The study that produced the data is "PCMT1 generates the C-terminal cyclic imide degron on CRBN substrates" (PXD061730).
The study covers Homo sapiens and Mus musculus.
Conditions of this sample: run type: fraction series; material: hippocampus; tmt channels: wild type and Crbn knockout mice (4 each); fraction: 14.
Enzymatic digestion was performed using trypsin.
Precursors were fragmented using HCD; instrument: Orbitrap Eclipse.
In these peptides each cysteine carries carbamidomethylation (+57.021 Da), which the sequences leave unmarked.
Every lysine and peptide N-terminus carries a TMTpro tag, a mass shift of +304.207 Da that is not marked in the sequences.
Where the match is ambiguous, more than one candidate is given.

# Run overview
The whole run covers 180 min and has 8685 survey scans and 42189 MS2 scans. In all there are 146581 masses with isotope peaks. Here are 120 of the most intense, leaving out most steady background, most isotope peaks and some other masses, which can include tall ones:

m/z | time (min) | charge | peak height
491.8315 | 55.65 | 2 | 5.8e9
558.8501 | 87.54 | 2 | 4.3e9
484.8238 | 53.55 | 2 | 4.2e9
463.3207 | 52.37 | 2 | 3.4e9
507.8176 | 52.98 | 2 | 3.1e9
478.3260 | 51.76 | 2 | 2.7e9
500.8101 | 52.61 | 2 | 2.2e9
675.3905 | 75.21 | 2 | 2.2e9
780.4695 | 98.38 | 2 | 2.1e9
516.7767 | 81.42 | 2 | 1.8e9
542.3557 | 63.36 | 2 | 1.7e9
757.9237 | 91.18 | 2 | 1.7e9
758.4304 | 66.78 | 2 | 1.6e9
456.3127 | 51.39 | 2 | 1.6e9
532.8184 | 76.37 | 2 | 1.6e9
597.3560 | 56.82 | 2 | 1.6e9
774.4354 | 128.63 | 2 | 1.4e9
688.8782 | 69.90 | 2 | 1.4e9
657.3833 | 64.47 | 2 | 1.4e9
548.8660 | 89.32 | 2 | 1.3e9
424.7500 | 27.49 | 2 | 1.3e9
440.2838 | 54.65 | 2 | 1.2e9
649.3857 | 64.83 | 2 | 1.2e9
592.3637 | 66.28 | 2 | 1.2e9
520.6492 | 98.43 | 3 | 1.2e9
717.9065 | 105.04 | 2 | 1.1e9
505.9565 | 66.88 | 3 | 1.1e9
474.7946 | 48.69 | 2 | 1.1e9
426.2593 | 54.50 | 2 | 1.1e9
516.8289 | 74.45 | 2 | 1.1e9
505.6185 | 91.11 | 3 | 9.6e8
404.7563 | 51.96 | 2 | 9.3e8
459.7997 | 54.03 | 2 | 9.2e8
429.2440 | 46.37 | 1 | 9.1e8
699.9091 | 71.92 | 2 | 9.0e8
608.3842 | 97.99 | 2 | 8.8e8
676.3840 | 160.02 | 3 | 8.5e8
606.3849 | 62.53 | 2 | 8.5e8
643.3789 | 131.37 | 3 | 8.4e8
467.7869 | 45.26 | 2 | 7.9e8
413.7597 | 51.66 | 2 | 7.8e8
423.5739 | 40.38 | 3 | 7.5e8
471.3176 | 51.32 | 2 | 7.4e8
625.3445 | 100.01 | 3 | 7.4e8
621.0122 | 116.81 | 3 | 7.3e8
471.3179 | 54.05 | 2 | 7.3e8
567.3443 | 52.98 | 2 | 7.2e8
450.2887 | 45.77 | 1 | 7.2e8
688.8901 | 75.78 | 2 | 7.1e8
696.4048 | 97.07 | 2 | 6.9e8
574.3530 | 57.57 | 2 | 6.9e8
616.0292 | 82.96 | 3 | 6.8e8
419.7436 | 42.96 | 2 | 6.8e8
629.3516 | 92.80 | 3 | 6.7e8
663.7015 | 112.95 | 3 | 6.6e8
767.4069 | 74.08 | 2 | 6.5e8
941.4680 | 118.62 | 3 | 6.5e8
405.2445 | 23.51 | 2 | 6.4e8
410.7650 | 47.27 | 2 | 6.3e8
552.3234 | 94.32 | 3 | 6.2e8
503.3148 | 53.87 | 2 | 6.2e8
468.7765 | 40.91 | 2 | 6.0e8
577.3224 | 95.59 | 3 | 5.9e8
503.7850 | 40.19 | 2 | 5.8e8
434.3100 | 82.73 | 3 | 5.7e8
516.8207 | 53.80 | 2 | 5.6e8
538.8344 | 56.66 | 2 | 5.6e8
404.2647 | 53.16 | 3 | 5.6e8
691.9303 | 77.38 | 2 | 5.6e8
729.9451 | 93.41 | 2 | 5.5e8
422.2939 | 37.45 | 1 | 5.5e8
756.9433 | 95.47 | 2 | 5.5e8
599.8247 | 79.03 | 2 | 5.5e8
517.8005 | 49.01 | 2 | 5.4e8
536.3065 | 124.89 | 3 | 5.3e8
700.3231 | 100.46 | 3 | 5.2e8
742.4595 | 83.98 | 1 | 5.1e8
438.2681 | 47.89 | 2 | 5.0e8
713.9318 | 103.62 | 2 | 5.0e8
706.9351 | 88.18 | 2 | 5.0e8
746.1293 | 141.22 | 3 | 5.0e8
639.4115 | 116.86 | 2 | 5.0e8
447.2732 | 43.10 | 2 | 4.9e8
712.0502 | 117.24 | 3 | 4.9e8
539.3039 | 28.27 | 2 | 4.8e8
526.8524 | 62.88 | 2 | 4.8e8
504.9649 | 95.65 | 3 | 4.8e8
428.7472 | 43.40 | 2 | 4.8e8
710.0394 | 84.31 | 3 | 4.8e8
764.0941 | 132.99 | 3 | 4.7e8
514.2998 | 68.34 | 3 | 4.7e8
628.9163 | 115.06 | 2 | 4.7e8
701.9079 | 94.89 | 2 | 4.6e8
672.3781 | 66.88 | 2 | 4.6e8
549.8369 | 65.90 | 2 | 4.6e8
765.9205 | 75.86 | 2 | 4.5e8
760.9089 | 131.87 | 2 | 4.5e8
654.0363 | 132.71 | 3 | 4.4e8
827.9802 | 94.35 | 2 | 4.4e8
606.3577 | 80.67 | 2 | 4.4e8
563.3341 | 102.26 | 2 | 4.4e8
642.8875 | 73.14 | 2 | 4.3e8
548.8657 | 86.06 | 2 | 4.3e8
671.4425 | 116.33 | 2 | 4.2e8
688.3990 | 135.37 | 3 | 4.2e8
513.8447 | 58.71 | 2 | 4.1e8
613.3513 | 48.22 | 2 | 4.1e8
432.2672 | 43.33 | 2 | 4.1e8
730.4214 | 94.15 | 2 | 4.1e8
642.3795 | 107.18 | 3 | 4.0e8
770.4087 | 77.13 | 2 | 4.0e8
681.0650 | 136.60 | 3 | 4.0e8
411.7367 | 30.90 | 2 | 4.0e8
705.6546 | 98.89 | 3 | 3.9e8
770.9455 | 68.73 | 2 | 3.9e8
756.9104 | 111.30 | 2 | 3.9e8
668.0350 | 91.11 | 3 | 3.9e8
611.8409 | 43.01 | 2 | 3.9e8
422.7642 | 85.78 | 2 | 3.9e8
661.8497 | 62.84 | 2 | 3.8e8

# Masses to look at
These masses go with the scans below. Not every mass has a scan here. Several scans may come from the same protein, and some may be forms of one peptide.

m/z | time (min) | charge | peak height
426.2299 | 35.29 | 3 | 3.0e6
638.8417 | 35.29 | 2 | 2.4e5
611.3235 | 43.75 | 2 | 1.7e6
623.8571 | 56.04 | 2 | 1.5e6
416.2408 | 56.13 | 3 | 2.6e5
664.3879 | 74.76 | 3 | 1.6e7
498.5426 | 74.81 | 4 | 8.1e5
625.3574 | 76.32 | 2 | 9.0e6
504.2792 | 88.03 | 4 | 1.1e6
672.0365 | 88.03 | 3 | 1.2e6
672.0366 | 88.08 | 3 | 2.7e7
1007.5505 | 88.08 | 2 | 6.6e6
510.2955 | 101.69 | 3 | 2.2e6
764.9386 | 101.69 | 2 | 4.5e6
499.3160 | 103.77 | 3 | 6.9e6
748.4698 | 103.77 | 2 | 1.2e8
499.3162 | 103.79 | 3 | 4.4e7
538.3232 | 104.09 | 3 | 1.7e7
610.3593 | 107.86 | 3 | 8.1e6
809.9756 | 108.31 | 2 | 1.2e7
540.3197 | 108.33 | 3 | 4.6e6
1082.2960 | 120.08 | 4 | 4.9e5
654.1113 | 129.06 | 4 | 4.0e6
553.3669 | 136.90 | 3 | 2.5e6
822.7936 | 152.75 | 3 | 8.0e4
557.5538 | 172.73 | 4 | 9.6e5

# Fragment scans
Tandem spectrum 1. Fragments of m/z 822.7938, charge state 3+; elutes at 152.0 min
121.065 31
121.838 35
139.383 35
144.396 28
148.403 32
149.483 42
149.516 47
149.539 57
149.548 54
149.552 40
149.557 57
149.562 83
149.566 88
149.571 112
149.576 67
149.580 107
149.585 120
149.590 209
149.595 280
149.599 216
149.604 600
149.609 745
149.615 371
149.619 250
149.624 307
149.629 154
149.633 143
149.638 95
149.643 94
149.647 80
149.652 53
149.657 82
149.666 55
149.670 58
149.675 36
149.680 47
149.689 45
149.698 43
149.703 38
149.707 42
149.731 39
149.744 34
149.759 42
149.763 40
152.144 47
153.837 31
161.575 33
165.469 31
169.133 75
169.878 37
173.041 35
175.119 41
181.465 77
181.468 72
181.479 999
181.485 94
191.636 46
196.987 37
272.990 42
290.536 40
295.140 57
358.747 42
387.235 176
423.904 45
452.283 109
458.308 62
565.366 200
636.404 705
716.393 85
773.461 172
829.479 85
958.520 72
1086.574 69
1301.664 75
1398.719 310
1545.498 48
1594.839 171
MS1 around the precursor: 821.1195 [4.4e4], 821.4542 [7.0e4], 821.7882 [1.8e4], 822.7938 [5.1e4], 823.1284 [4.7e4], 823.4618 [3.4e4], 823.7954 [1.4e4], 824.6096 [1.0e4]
Rank 1: FIAHVPVPSQQEIEEALVR
Probability: 99%
Close rivals: none close
From: Pre-mRNA-splicing factor ISY1 homolog (Isy1, Q69ZQ2)
Fragment assignments:
b3	636.404
y12	1398.719
b2	565.366
b4^2+	387.235
b4	773.461
y14	1594.839
b1	452.283
y6	716.393
y7	829.479
y11	1301.664
y8	958.520
y9	1086.574
y4	458.308
y1	175.119

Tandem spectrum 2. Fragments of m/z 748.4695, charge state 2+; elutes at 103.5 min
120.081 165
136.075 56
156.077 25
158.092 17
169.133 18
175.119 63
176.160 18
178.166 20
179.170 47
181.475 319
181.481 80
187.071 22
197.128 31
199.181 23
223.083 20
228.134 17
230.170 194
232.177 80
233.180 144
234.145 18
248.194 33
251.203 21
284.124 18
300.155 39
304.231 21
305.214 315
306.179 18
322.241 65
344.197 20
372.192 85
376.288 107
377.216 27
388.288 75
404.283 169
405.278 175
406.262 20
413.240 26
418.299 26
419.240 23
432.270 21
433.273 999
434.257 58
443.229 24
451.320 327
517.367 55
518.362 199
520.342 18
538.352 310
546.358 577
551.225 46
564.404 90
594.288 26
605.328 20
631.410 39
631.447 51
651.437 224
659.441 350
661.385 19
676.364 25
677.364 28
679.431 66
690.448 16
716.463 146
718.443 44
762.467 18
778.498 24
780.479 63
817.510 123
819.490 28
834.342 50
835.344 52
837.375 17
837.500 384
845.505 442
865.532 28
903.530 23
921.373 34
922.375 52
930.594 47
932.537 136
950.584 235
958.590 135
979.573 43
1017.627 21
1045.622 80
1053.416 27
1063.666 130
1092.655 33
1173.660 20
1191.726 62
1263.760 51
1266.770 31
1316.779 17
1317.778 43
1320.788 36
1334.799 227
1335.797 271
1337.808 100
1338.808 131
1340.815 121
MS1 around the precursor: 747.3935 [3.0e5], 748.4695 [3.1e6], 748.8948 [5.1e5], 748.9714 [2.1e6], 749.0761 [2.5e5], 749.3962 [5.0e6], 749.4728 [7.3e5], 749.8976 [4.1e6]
Rank 1: QIIGEISK
Probability: 85%
Close rivals: QLLGEISK [15%]
From: Pre-mRNA-splicing factor ISY1 homolog (Isy1, Q69ZQ2) (or a close relative)
Fragment assignments, taking the likeliest candidate:
b1	433.273
b2	546.358
b5	845.505
y5	837.500
b3	659.441
y1	451.320
cleaved tag	305.214
y2	538.352
y6	950.584
y3	651.437
a2	518.362
a1	405.278
b4	716.463
b6	958.590
y7	1063.666
a5	817.510
b7	1045.622
y4	780.479
a3	631.447
a6	930.594
internal IGE	300.155
y5-18	819.490
internal IIGE	413.240
internal GE	187.071
a7	1017.627
y2-18	520.342
y4-18	762.467

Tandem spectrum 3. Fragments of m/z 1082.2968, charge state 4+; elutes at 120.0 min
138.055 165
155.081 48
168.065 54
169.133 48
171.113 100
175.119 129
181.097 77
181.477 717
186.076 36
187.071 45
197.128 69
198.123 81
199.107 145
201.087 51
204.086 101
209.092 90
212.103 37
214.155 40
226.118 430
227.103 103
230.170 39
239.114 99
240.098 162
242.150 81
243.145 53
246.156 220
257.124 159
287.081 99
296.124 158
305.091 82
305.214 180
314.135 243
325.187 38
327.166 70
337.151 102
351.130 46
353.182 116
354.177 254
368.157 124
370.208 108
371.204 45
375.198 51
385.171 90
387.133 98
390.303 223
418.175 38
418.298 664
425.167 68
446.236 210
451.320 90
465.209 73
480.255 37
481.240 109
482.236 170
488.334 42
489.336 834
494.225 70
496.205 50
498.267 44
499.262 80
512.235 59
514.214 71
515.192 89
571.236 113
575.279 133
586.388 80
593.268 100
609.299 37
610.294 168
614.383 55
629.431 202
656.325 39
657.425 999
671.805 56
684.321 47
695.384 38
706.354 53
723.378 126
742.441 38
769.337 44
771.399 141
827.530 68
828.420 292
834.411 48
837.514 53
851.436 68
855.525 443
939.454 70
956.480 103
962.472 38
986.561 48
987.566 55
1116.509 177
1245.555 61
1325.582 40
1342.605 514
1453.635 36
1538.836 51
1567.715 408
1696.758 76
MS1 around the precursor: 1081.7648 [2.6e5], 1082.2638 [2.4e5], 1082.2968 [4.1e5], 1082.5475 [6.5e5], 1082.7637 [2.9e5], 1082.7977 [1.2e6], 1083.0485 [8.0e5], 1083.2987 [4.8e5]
Rank 1: IAPAPTPTDAEGLPQQQQLQQLEPQPECQGPVEAEAR
Probability: 99%
Close rivals: none close
From: Protein phosphatase 1 regulatory subunit 3F (Ppp1r3f, Q9JIG4)
Fragment assignments:
b4	657.425
b2	489.336
b1	418.298
y12	1342.605
b6	855.525
internal PQ	226.118
y14	1567.715
y8	828.420
internal PQQ	354.177
internal PTD	314.135
a1	390.303
y2	246.156
y4	446.236
a4	629.431
cleaved tag	305.214
y10	1116.509
internal PQQQ	482.236
internal PQQQQ	610.294
internal QQ	257.124
internal PTD-18	296.124
internal PT	199.107
y7	771.399
y5	575.279
y1	175.119
internal PQQQQL	723.378
internal PTDAEG	571.236
internal QQL	370.208
internal EP	227.103
y9	956.480
internal GL	171.113
internal PEC	387.133
internal PTDA	385.171
internal EP-18	209.092
internal QPEC	515.192
internal QL	242.150
internal PQ-28	198.123
b3	586.388
internal PT-18	181.097
y15	1696.758
internal PTDAE	514.214
y9-17	939.454
internal PV	197.128
a6	827.530
y11	1245.555
internal PTPTD	512.235
y12^2+	671.805
b6-18	837.514
y3	375.198
b13	1538.836
internal AE	201.087
internal GP	155.081
internal PV-28	169.133
internal DA	187.071
internal QQQL	498.267
internal QL-28	214.155
y12-17	1325.582
y13-17	1453.635

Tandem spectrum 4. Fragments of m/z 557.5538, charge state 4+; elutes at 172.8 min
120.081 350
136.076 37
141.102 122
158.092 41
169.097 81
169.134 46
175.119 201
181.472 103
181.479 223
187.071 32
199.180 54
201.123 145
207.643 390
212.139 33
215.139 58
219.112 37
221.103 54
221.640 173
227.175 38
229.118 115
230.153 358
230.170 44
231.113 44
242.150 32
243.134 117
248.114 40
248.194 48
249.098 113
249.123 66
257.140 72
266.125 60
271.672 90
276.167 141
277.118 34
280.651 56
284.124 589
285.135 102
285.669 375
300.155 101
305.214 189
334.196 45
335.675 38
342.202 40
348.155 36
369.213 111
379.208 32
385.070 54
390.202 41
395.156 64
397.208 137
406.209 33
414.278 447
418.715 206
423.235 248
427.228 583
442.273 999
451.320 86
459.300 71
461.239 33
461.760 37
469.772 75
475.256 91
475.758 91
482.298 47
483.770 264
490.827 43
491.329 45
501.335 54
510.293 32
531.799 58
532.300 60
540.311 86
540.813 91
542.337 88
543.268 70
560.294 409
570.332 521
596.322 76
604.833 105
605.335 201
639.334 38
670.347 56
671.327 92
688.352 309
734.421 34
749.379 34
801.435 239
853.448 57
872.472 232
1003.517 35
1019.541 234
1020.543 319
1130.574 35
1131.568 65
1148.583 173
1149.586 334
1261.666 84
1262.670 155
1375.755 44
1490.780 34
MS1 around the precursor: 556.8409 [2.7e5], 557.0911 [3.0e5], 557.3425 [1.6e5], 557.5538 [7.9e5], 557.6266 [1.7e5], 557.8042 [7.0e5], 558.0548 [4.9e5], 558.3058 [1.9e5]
Rank 1: HQPADLLEFALQHFTR
Probability: 99%
Close rivals: none close
From: cAMP-dependent protein kinase type II-beta regulatory subunit (Prkar2b, P31324)
Fragment assignments:
b1	442.273
internal PAD	284.124
b5^2+	427.228
b2	570.332
a1	414.278
y4	560.294
b2^2+	285.669
imm. F	120.081
y5	688.352
b6^2+	483.770
y3	423.235
y6	801.435
y8	1019.541
y7	872.472
b5-17^2+	418.715
y1	175.119
cleaved tag	305.214
b1^2+	221.640
y9	1148.583
internal DL-28	201.123
y2	276.167
internal PADL	397.208
internal PA-28	141.102
internal LE	243.134
internal DL	229.118
b8^2+	604.833
internal HF	285.135
internal ADL	300.155
y5-17	671.327
b6-17^2+ iso1	475.758
b6-17^2+	475.256
b7^2+ iso1	540.813
a2	542.337
b7^2+	540.311
y10	1261.666
internal PA	169.097
b8-17^2+	596.322
internal HF-28	257.140
y4-17	543.268
internal FT	249.123
b7-17^2+ iso1	532.300
internal QH	266.125
internal LE-28	215.139
b7-17^2+	531.799
b5	853.448
y5-18	670.347
y4^2+	280.651
internal LL-28	199.180
b3^2+	334.196
internal FT-18	231.113
y1-17	158.092
internal LEF	390.202
internal DLL	342.202
internal LL	227.175
y5-18^2+	335.675
internal PADLLE	639.334
internal FA	219.112
internal EFA	348.155
y9-18	1130.574
internal EF	277.118
y3-17	406.209
internal LEFA	461.239
internal AD	187.071
internal LQH	379.208
internal PADLL	510.293
internal LQ	242.150

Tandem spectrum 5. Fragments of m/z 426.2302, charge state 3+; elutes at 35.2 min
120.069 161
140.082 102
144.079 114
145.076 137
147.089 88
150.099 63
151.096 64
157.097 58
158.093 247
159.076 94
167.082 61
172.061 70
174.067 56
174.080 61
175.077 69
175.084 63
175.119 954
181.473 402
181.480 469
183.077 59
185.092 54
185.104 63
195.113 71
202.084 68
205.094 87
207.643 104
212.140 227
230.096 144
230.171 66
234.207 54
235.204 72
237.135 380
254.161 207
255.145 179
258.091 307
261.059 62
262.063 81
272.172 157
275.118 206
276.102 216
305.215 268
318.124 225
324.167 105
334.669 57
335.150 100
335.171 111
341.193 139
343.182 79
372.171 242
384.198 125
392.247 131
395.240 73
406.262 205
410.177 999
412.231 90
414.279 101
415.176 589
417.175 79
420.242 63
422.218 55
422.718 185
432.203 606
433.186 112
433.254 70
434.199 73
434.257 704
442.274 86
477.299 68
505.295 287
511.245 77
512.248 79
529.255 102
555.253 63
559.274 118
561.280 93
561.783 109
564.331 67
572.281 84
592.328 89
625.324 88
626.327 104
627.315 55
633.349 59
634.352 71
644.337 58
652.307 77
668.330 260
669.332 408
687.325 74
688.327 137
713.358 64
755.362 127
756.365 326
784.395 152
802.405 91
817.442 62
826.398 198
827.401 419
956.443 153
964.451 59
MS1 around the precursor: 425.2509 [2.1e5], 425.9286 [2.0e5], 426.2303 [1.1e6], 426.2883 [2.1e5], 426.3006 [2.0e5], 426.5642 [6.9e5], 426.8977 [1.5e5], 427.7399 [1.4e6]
Rank 1: EASPRPCR
Probability: 90%
Close rivals: none close
From: Protein CUSTOS (Custos, Q3UY34)
Fragment assignments:
y1	175.119
b1	434.257
y3	432.203
y3-17	415.176
b2	505.295
cleaved tag	305.215
y5-17	668.330
y1-17	158.093
y2-17	318.124
a1	406.262
y7-17	826.398
internal SPR	341.193
y6-17	755.362
y2	335.150
internal ASPR	412.231
b3	592.328
y5^2+	343.182
internal PRPC	511.245
a2	477.299
a3	564.331
y5-17^2+	334.669
y7^2+	422.218

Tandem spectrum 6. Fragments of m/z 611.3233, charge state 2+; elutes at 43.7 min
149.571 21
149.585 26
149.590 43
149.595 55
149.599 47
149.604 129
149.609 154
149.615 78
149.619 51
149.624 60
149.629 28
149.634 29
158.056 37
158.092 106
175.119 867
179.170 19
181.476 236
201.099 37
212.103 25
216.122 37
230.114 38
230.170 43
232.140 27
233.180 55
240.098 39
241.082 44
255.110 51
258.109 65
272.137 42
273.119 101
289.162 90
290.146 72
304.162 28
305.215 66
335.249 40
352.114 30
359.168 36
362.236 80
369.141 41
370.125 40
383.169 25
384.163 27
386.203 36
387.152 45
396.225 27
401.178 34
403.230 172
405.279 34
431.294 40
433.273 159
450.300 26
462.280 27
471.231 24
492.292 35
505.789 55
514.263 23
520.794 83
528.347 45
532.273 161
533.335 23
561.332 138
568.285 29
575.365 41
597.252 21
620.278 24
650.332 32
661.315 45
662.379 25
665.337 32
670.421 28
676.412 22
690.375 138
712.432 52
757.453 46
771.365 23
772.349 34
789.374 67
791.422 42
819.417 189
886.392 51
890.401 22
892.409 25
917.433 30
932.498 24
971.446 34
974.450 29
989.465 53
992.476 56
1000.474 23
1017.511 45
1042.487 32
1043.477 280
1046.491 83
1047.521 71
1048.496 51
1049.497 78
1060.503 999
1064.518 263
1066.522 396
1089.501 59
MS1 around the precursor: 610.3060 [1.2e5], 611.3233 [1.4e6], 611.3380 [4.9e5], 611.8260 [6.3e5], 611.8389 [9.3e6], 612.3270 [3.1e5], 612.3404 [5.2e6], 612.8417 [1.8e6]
Rank 1: QQEELDR
Probability: 99%
Close rivals: none close
From: Secretory carrier-associated membrane protein 2 (Scamp2, Q9ERN0)
Fragment assignments:
y1	175.119
b4	819.417
y3	403.230
y4	532.273
b1	433.273
b3	690.375
b2	561.332
y1-17	158.092
y2-17	273.119
y2	290.146
b6	1047.521
y6	789.374
cleaved tag	305.215
internal QEE	387.152
y5	661.315
y2-18	272.137
a4	791.422
internal QEE-18	369.141
y3-17	386.203
a1	405.279
y6-17	772.349
a3	662.379
b5	932.498
y6-18	771.365
a2	533.335
y4-18	514.263

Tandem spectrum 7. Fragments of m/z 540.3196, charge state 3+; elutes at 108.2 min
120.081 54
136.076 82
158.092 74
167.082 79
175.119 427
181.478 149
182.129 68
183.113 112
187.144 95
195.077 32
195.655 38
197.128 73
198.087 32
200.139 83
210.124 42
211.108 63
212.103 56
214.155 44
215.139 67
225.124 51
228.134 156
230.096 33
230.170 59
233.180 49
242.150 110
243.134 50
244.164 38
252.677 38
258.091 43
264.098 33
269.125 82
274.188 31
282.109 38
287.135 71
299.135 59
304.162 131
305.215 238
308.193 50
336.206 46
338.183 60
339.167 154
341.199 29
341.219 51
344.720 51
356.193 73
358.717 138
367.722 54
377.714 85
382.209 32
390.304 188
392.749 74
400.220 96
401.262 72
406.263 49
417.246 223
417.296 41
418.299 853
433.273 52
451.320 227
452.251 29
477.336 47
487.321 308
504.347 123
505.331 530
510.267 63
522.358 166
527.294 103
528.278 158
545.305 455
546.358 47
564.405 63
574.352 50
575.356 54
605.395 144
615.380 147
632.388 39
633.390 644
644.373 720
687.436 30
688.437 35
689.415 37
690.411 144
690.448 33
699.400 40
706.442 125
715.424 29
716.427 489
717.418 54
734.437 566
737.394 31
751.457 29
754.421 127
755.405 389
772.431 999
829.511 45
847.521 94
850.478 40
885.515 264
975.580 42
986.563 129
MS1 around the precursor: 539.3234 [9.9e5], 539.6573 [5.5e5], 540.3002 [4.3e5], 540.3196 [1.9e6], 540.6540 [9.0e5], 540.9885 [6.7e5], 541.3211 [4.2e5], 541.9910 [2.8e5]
Rank 1: LSQTLQVQLER
Probability: 99%
Close rivals: none close
From: Rab GTPase-binding effector protein 1 (Rabep1, O35551)
Fragment assignments:
y6	772.431
b1	418.299
y5	644.373
b3	633.390
b4	734.437
b2	505.331
b4-18	716.427
y4	545.305
y1	175.119
y6-17	755.405
b2-18	487.321
y7	885.515
cleaved tag	305.215
y3	417.246
a1	390.304
y4-17	528.278
internal QV	228.134
b3-18	615.380
a3	605.395
y2	304.162
y8	986.563
y6-18	754.421
a4	706.442
internal LQ	242.150
y4-18	527.294
y3-17	400.220
internal TL-28	187.144
b5	847.521
y6-18^2+	377.714
internal QV-28	200.139
y1-17	158.092
internal TL-18	197.128
internal QVQ	356.193
y2-17	287.135
internal TL	215.139
internal LQV	341.219
internal LE-18	225.124
internal LE	243.134
a2	477.336
b5-18	829.511
internal LQ-28	214.155
b6	975.580

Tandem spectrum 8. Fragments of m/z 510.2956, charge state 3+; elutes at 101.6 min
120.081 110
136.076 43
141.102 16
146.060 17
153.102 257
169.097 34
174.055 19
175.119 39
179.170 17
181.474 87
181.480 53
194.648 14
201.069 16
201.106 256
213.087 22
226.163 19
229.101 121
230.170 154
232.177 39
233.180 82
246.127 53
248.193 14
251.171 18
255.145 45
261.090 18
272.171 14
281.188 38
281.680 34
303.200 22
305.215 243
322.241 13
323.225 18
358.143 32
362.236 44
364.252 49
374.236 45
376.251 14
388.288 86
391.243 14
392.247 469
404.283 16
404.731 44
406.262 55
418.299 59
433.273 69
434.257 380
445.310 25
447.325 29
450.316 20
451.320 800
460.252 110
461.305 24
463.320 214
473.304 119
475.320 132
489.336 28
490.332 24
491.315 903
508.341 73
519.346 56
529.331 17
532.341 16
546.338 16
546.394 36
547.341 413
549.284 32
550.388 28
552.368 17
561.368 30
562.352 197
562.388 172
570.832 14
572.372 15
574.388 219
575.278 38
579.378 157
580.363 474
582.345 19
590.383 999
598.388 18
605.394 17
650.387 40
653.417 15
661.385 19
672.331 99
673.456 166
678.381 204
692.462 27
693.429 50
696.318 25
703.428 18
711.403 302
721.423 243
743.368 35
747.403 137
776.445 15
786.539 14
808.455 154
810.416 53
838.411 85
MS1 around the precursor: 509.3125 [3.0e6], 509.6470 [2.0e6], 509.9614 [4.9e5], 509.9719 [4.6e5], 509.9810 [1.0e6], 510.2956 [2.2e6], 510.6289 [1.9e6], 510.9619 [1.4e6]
Rank 1: SVVMPMEK
Probability: 99%
Close rivals: none close
From: Rab GTPase-binding effector protein 1 (Rabep1, O35551)
Fragment assignments:
b3	590.383
b2	491.315
y1	451.320
y2	580.363
b1	392.247
y3	711.403
internal MP-28	201.106
b4	721.423
cleaved tag	305.215
a2	463.320
y2-18	562.352
a3	562.388
y4	808.455
internal MP	229.101
b2-18	473.304
a4	693.429
a1	364.252
y4^2+	404.731
y2-18^2+	281.680
internal PME	358.143
y1^2+	226.163
internal ME	261.090
b3-18	572.372

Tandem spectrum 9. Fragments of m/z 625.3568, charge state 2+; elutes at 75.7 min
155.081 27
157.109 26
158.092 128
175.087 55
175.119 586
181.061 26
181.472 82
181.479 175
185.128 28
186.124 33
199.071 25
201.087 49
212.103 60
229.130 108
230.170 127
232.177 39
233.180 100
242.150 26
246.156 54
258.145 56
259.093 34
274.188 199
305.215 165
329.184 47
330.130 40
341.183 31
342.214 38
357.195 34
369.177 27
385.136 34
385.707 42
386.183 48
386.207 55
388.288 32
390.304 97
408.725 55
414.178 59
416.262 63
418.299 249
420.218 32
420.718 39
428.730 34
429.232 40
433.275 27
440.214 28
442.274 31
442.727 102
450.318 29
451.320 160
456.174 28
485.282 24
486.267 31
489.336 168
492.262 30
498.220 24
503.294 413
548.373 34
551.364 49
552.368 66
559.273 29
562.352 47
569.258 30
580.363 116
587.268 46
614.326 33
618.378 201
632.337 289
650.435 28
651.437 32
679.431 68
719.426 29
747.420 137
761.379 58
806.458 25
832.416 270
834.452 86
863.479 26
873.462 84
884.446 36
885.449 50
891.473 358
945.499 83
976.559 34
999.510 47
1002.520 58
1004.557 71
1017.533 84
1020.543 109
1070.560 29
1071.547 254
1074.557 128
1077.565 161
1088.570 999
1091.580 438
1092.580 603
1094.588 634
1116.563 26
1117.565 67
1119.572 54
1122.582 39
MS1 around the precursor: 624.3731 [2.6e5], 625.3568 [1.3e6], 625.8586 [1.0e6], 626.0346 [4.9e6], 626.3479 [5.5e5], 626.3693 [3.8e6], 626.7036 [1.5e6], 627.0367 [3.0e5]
Rank 1: LAEESGLAR
Probability: 99%
Close rivals: none close
From: Zinc fingers and homeoboxes protein 1 (Zhx1, P70121)
Fragment assignments:
y1	175.119
y5	503.294
b6	891.473
y6	632.337
y8	832.416
b1	418.299
b3	618.378
b2	489.336
cleaved tag	305.215
b4	747.420
y1-17	158.092
y2-17	229.130
a1	390.304
b5	834.452
b6-18	873.462
b7	1004.557
y4	416.262
y7	761.379
internal SGL	258.145
y2	246.156
internal SGLA	329.184
internal AEE	330.130
y3-17	342.214
a7	976.559
y6-18	614.326
y5-17	486.267
a4	719.426
internal GLA	242.150
a6	863.479
y1-18	157.109
a5	806.458
y5-18	485.282

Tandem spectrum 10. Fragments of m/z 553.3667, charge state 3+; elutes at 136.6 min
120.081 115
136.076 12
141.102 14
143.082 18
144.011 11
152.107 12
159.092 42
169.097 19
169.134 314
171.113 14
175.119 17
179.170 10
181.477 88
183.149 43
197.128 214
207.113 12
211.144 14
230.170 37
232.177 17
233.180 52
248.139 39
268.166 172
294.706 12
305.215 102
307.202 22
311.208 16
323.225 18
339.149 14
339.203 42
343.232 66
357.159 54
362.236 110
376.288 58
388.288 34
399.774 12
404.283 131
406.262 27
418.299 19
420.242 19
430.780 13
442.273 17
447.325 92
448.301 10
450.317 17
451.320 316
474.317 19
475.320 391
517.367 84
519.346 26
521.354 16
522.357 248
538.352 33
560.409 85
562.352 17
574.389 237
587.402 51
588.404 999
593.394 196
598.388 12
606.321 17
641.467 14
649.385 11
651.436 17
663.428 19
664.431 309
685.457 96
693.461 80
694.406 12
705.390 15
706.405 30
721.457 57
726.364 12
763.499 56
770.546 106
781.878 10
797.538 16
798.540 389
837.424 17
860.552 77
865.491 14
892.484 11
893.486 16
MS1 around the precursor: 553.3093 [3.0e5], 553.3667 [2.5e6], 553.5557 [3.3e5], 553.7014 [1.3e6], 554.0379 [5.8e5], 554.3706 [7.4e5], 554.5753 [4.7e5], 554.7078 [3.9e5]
Rank 1: GLLPIPVAAAK
Probability: 99%
Close rivals: none close
From: Calcium uptake protein 3, mitochondrial (Micu3, Q9CTY5)
Fragment assignments:
b3	588.404
b2	475.320
b5	798.540
y1	451.320
internal PV-28	169.134
y4	664.431
y2	522.357
internal PV	197.128
y3	593.394
internal PVA	268.166
b1	362.236
a5	770.546
cleaved tag	305.215
b4	685.457
a2	447.325
a3	560.409
y6	860.552
y5	763.499
internal LP-28	183.149
internal PVAA	339.203
internal AA	143.082
internal LP	211.144
internal VA	171.113
y6^2+	430.780

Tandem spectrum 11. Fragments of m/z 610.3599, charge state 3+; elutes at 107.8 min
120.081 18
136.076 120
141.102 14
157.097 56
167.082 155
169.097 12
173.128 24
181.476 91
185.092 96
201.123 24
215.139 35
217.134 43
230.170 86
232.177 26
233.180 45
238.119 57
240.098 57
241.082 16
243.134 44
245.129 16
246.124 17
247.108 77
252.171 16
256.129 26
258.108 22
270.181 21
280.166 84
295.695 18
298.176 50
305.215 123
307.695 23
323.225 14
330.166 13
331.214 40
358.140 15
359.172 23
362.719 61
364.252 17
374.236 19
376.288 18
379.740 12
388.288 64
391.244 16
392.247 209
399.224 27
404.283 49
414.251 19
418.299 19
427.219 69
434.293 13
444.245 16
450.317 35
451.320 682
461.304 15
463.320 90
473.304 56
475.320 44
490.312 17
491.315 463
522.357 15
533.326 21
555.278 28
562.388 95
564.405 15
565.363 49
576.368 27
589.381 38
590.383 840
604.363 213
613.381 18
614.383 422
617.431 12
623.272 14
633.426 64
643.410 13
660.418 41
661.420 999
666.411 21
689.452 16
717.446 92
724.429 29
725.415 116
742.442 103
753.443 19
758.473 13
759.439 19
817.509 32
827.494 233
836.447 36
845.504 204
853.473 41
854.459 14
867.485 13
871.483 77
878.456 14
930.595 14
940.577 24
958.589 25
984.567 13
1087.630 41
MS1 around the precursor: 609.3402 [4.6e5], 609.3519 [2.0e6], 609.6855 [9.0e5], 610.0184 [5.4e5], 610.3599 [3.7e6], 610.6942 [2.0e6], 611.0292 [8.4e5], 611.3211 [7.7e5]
Rank 1: SVVAPSLEQYK
Probability: 99%
Close rivals: none close
From: Pro-MCH (Pmch, P56942)
Fragment assignments:
b4	661.420
b3	590.383
y1	451.320
b2	491.315
y2	614.383
b6-18	827.494
prec-18^3+	604.363
b1	392.247
b6	845.504
internal PS-18	167.082
cleaved tag	305.215
imm. Y	136.076
y3-17	725.415
y3	742.442
internal PS	185.092
a3	562.388
a2	463.320
internal PSL-18	280.166
y4	871.483
internal PSLE	427.219
a4	633.426
internal EQ-18	240.098
internal APS-18	238.119
internal PS-28	157.097
b2-18	473.304
internal PSL	298.176
internal LE	243.134
y4-18	853.473
b8	1087.630
internal LE-28	215.139
a6	817.509
y3-18	724.429
internal PSLEQ	555.278
internal APS	256.129
b7	958.589
internal SL	201.123
internal SL-28	173.128
b7-18	940.577
y2^2+	307.695
internal EQ	258.108
internal VVA	270.181
a1	364.252
a7	930.595
y4-17	854.459
internal AP-28	141.102
internal SLE	330.166
y5	984.567
b4-18	643.410
b5	758.473
y1-17	434.293
internal AP	169.097

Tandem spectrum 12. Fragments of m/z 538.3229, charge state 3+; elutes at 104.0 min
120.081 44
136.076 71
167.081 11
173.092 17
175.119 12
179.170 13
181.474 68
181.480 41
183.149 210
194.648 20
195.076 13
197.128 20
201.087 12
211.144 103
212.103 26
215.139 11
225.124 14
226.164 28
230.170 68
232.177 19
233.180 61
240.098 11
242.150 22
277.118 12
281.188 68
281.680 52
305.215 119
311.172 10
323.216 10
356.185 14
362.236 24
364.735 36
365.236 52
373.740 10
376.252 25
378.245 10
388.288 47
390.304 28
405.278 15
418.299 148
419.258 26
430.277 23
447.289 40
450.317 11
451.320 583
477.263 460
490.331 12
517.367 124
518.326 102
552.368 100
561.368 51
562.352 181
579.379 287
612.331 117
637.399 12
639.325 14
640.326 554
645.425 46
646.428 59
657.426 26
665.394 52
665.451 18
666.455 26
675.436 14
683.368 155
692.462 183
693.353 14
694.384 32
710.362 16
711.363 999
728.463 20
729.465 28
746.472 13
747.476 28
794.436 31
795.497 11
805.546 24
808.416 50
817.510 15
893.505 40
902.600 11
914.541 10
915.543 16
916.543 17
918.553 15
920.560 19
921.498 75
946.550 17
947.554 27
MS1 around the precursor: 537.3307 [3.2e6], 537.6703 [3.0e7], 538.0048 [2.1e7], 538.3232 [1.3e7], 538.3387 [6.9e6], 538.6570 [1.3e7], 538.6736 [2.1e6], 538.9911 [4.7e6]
Rank 1: GDYAPILQK
Probability: 50%
Close rivals: GDYAPIIQK [50%]
From: Dipeptidyl peptidase 3 (Dpp3, Q99KK7)
Fragment assignments, taking the likeliest candidate:
b4	711.363
y1	451.320
b3	640.326
b2	477.263
y2	579.379
internal PI-28	183.149
y3	692.462
y2-17	562.352
a4	683.368
cleaved tag	305.215
a3	612.331
internal PI	211.144
b6	921.498
imm. Y	136.076
y2-17^2+	281.680
y2-18	561.368
b5	808.416
a6	893.505
y1^2+	226.164
y4	805.546
b1	362.236
internal LQ	242.150
b4-18	693.353
y3-17	675.436
y5	902.600

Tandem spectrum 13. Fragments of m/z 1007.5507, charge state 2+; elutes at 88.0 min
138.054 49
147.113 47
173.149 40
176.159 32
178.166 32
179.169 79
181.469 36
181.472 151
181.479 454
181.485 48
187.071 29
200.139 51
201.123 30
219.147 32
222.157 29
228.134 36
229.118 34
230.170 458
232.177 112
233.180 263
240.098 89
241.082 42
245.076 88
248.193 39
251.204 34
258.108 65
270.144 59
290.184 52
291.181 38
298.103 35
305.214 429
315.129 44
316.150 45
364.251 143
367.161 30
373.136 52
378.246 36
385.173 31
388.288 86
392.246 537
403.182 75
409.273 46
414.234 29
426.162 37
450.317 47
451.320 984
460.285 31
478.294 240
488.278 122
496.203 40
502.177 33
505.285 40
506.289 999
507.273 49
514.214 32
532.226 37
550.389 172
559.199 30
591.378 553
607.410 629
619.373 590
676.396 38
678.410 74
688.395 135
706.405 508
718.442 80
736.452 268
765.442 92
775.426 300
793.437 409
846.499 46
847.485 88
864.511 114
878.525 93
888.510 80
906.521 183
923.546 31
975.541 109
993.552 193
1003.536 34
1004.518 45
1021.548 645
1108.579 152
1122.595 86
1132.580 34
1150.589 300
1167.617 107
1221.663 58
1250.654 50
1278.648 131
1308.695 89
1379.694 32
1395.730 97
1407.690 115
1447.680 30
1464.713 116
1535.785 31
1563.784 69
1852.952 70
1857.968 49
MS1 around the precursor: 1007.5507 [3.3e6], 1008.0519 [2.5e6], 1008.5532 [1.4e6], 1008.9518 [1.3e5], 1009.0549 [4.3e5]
Rank 1: SNISSLDEQEGVK
Probability: 99%
Close rivals: none close
From: Gamma-glutamylcyclotransferase (Ggct, Q9D7X8)
Fragment assignments:
b2	506.289
y1	451.320
b7	1021.548
y3	607.410
b3	619.373
a3	591.378
b1	392.246
b4	706.405
cleaved tag	305.214
b5	793.437
b8	1150.589
b5-18	775.426
y4	736.452
a2	478.294
y6	993.552
b6	906.521
y2	550.389
y7	1108.579
a1	364.251
b4-18	688.395
b9	1278.648
b2-18	488.278
b11	1464.713
b10	1407.690
y5	864.511
y6-18	975.541
y10	1395.730
a6	878.525
a5	765.442
internal EQ-18	240.098
y9	1308.695
internal DE	245.076
y5-17	847.485
a8	1122.595
y4-18	718.442
b6-18	888.510
internal SSLD	403.182
a4	678.410
b12	1563.784
internal EQ	258.108
y8	1221.663
internal DEQ	373.136
internal NI-28	200.139
a9	1250.654
y5-18	846.499
internal SLD	316.150
b7-17	1004.518
internal QEG	315.129
internal NI	228.134
b7-18	1003.536
b8-18	1132.580
internal LD	229.118
internal DEQE	502.177
a10	1379.694
a12	1535.785
internal IS	201.123
b11-17	1447.680
internal EG	187.071

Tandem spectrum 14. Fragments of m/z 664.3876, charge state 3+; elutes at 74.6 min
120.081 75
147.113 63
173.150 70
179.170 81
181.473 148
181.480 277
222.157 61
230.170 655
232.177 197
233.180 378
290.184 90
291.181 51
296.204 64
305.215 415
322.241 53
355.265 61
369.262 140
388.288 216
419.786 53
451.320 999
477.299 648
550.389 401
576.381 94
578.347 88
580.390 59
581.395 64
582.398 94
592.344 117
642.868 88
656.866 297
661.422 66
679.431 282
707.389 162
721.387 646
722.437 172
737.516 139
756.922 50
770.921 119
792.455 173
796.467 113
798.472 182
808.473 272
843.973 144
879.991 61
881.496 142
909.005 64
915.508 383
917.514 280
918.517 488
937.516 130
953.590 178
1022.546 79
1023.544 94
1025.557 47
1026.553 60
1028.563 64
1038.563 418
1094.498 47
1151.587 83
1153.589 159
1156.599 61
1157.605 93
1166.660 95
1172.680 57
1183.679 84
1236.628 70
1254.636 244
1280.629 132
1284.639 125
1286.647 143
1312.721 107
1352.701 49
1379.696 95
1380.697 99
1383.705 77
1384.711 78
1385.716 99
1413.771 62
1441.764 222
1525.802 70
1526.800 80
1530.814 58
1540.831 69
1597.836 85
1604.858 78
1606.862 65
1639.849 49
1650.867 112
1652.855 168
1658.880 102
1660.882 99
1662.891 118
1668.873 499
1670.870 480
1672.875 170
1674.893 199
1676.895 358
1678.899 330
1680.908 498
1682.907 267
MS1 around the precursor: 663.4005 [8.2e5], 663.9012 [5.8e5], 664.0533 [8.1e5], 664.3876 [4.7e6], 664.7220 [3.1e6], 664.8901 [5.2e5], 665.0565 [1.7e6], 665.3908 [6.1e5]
Rank 1: KTDTEEEVK
Probability: 99%
Close rivals: none close
From: Rab GTPase-binding effector protein 1 (Rabep1, O35551)
Fragment assignments:
y1	451.320
b3^2+	477.299
b7^2+	721.387
y6	1038.563
cleaved tag	305.215
y2	550.389
b6^2+	656.866
y3	679.431
y4	808.473
y8	1254.636
b7	1441.764
b3	953.590
y7	1153.589
b1^2+	369.262
b1	737.516
y5	937.516
b8^2+	770.921
b5^2+	592.344
b6	1312.721
b5-17	1166.660
b5	1183.679
y8-18	1236.628
b8	1540.831
y3-18	661.422
a7	1413.771
b2^2+	419.786

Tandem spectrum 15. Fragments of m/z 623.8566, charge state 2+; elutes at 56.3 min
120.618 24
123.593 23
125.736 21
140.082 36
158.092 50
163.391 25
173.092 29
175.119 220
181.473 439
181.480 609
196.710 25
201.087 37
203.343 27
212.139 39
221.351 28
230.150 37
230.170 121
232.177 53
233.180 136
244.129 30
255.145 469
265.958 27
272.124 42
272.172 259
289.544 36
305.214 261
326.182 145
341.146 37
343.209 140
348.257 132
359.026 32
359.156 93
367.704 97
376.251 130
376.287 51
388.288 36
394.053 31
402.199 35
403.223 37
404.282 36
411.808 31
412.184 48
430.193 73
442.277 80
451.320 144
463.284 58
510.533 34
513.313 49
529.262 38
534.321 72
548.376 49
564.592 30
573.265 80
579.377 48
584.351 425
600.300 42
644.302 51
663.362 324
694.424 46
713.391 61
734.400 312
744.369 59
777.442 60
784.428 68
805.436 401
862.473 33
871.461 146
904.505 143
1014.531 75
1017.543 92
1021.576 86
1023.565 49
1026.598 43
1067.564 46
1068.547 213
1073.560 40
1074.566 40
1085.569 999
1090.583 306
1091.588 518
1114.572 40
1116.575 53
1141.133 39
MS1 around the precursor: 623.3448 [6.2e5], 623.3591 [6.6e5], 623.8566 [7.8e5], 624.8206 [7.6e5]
Rank 1: ASAEAAVAPR
Probability: 99%
Close rivals: none close
From: Protein phosphatase 1 regulatory subunit 3F (Ppp1r3f, Q9JIG4)
Fragment assignments:
y2-17	255.145
y6	584.351
b6	805.436
b4	663.362
b5	734.400
cleaved tag	305.214
y2	272.172
y1	175.119
y9	871.461
y3-17	326.182
b7	904.505
y3	343.209
a1	348.257
b1	376.251
internal SAEA	359.156
y4	442.277
b3	534.321
y8	784.428
y7	713.391
a6	777.442
b2	463.284
y1-17	158.092
y5	513.313
internal AEA	272.124

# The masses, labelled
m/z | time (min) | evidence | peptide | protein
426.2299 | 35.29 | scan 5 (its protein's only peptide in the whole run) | EASPRPCR | Custos (rests on one peptide)
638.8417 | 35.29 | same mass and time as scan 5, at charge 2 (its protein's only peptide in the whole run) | EASPRPCR | Custos (rests on one peptide)
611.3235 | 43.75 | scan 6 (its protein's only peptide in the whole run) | QQEELDR | Scamp2 (rests on one peptide)
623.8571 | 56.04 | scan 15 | ASAEAAVAPR | Ppp1r3f
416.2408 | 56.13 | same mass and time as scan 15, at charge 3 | ASAEAAVAPR | Ppp1r3f
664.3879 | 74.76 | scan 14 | KTDTEEEVK | Rabep1
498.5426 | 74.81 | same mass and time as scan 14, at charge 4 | KTDTEEEVK | Rabep1
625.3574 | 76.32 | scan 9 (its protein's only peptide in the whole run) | LAEESGLAR | Zhx1 (rests on one peptide)
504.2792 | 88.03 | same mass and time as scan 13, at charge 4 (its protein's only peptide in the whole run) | SNISSLDEQEGVK | Ggct (rests on one peptide)
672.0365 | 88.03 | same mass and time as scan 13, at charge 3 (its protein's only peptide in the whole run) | SNISSLDEQEGVK | Ggct (rests on one peptide)
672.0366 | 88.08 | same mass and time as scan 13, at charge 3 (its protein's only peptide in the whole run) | SNISSLDEQEGVK | Ggct (rests on one peptide)
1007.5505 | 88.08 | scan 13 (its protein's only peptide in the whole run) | SNISSLDEQEGVK | Ggct (rests on one peptide)
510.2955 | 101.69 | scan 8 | SVVMPMEK | Rabep1
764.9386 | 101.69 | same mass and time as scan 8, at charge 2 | SVVMPMEK | Rabep1
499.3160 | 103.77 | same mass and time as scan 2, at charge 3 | QIIGEISK | Isy1 (or a close relative)
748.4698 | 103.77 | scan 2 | QIIGEISK | Isy1 (or a close relative)
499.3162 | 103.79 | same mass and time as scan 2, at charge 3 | QIIGEISK | Isy1 (or a close relative)
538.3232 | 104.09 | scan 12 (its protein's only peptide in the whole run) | GDYAPILQK (I or L uncertain) | Dpp3 (rests on one peptide)
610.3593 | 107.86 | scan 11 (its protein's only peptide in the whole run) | SVVAPSLEQYK | Pmch (rests on one peptide)
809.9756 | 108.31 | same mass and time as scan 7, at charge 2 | LSQTLQVQLER | Rabep1
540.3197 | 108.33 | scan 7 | LSQTLQVQLER | Rabep1
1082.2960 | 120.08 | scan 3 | IAPAPTPTDAEGLPQQQQLQQLEPQPECQGPVEAEAR | Ppp1r3f
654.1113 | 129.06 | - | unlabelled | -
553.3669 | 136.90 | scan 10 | GLLPIPVAAAK | Micu3
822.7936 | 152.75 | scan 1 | FIAHVPVPSQQEIEEALVR | Isy1
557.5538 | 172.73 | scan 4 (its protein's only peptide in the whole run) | HQPADLLEFALQHFTR | Prkar2b (rests on one peptide)

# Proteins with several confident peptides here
- Scans 1 and 2: 2 peptides of Pre-mRNA-splicing factor ISY1 homolog (Isy1, Q69ZQ2). These scans cover residues 48-55 and 239-257 of its 285 residues. 1 of the peptides could also come from a close relative.
- Scans 3 and 15: 2 peptides of Protein phosphatase 1 regulatory subunit 3F (Ppp1r3f, Q9JIG4). These scans cover residues 26-35 and 286-322 of its 799 residues.
- Scans 7, 8 and 14: 3 peptides of Rab GTPase-binding effector protein 1 (Rabep1, O35551). These scans cover residues 186-193, 337-345 and 824-834 of its 862 residues.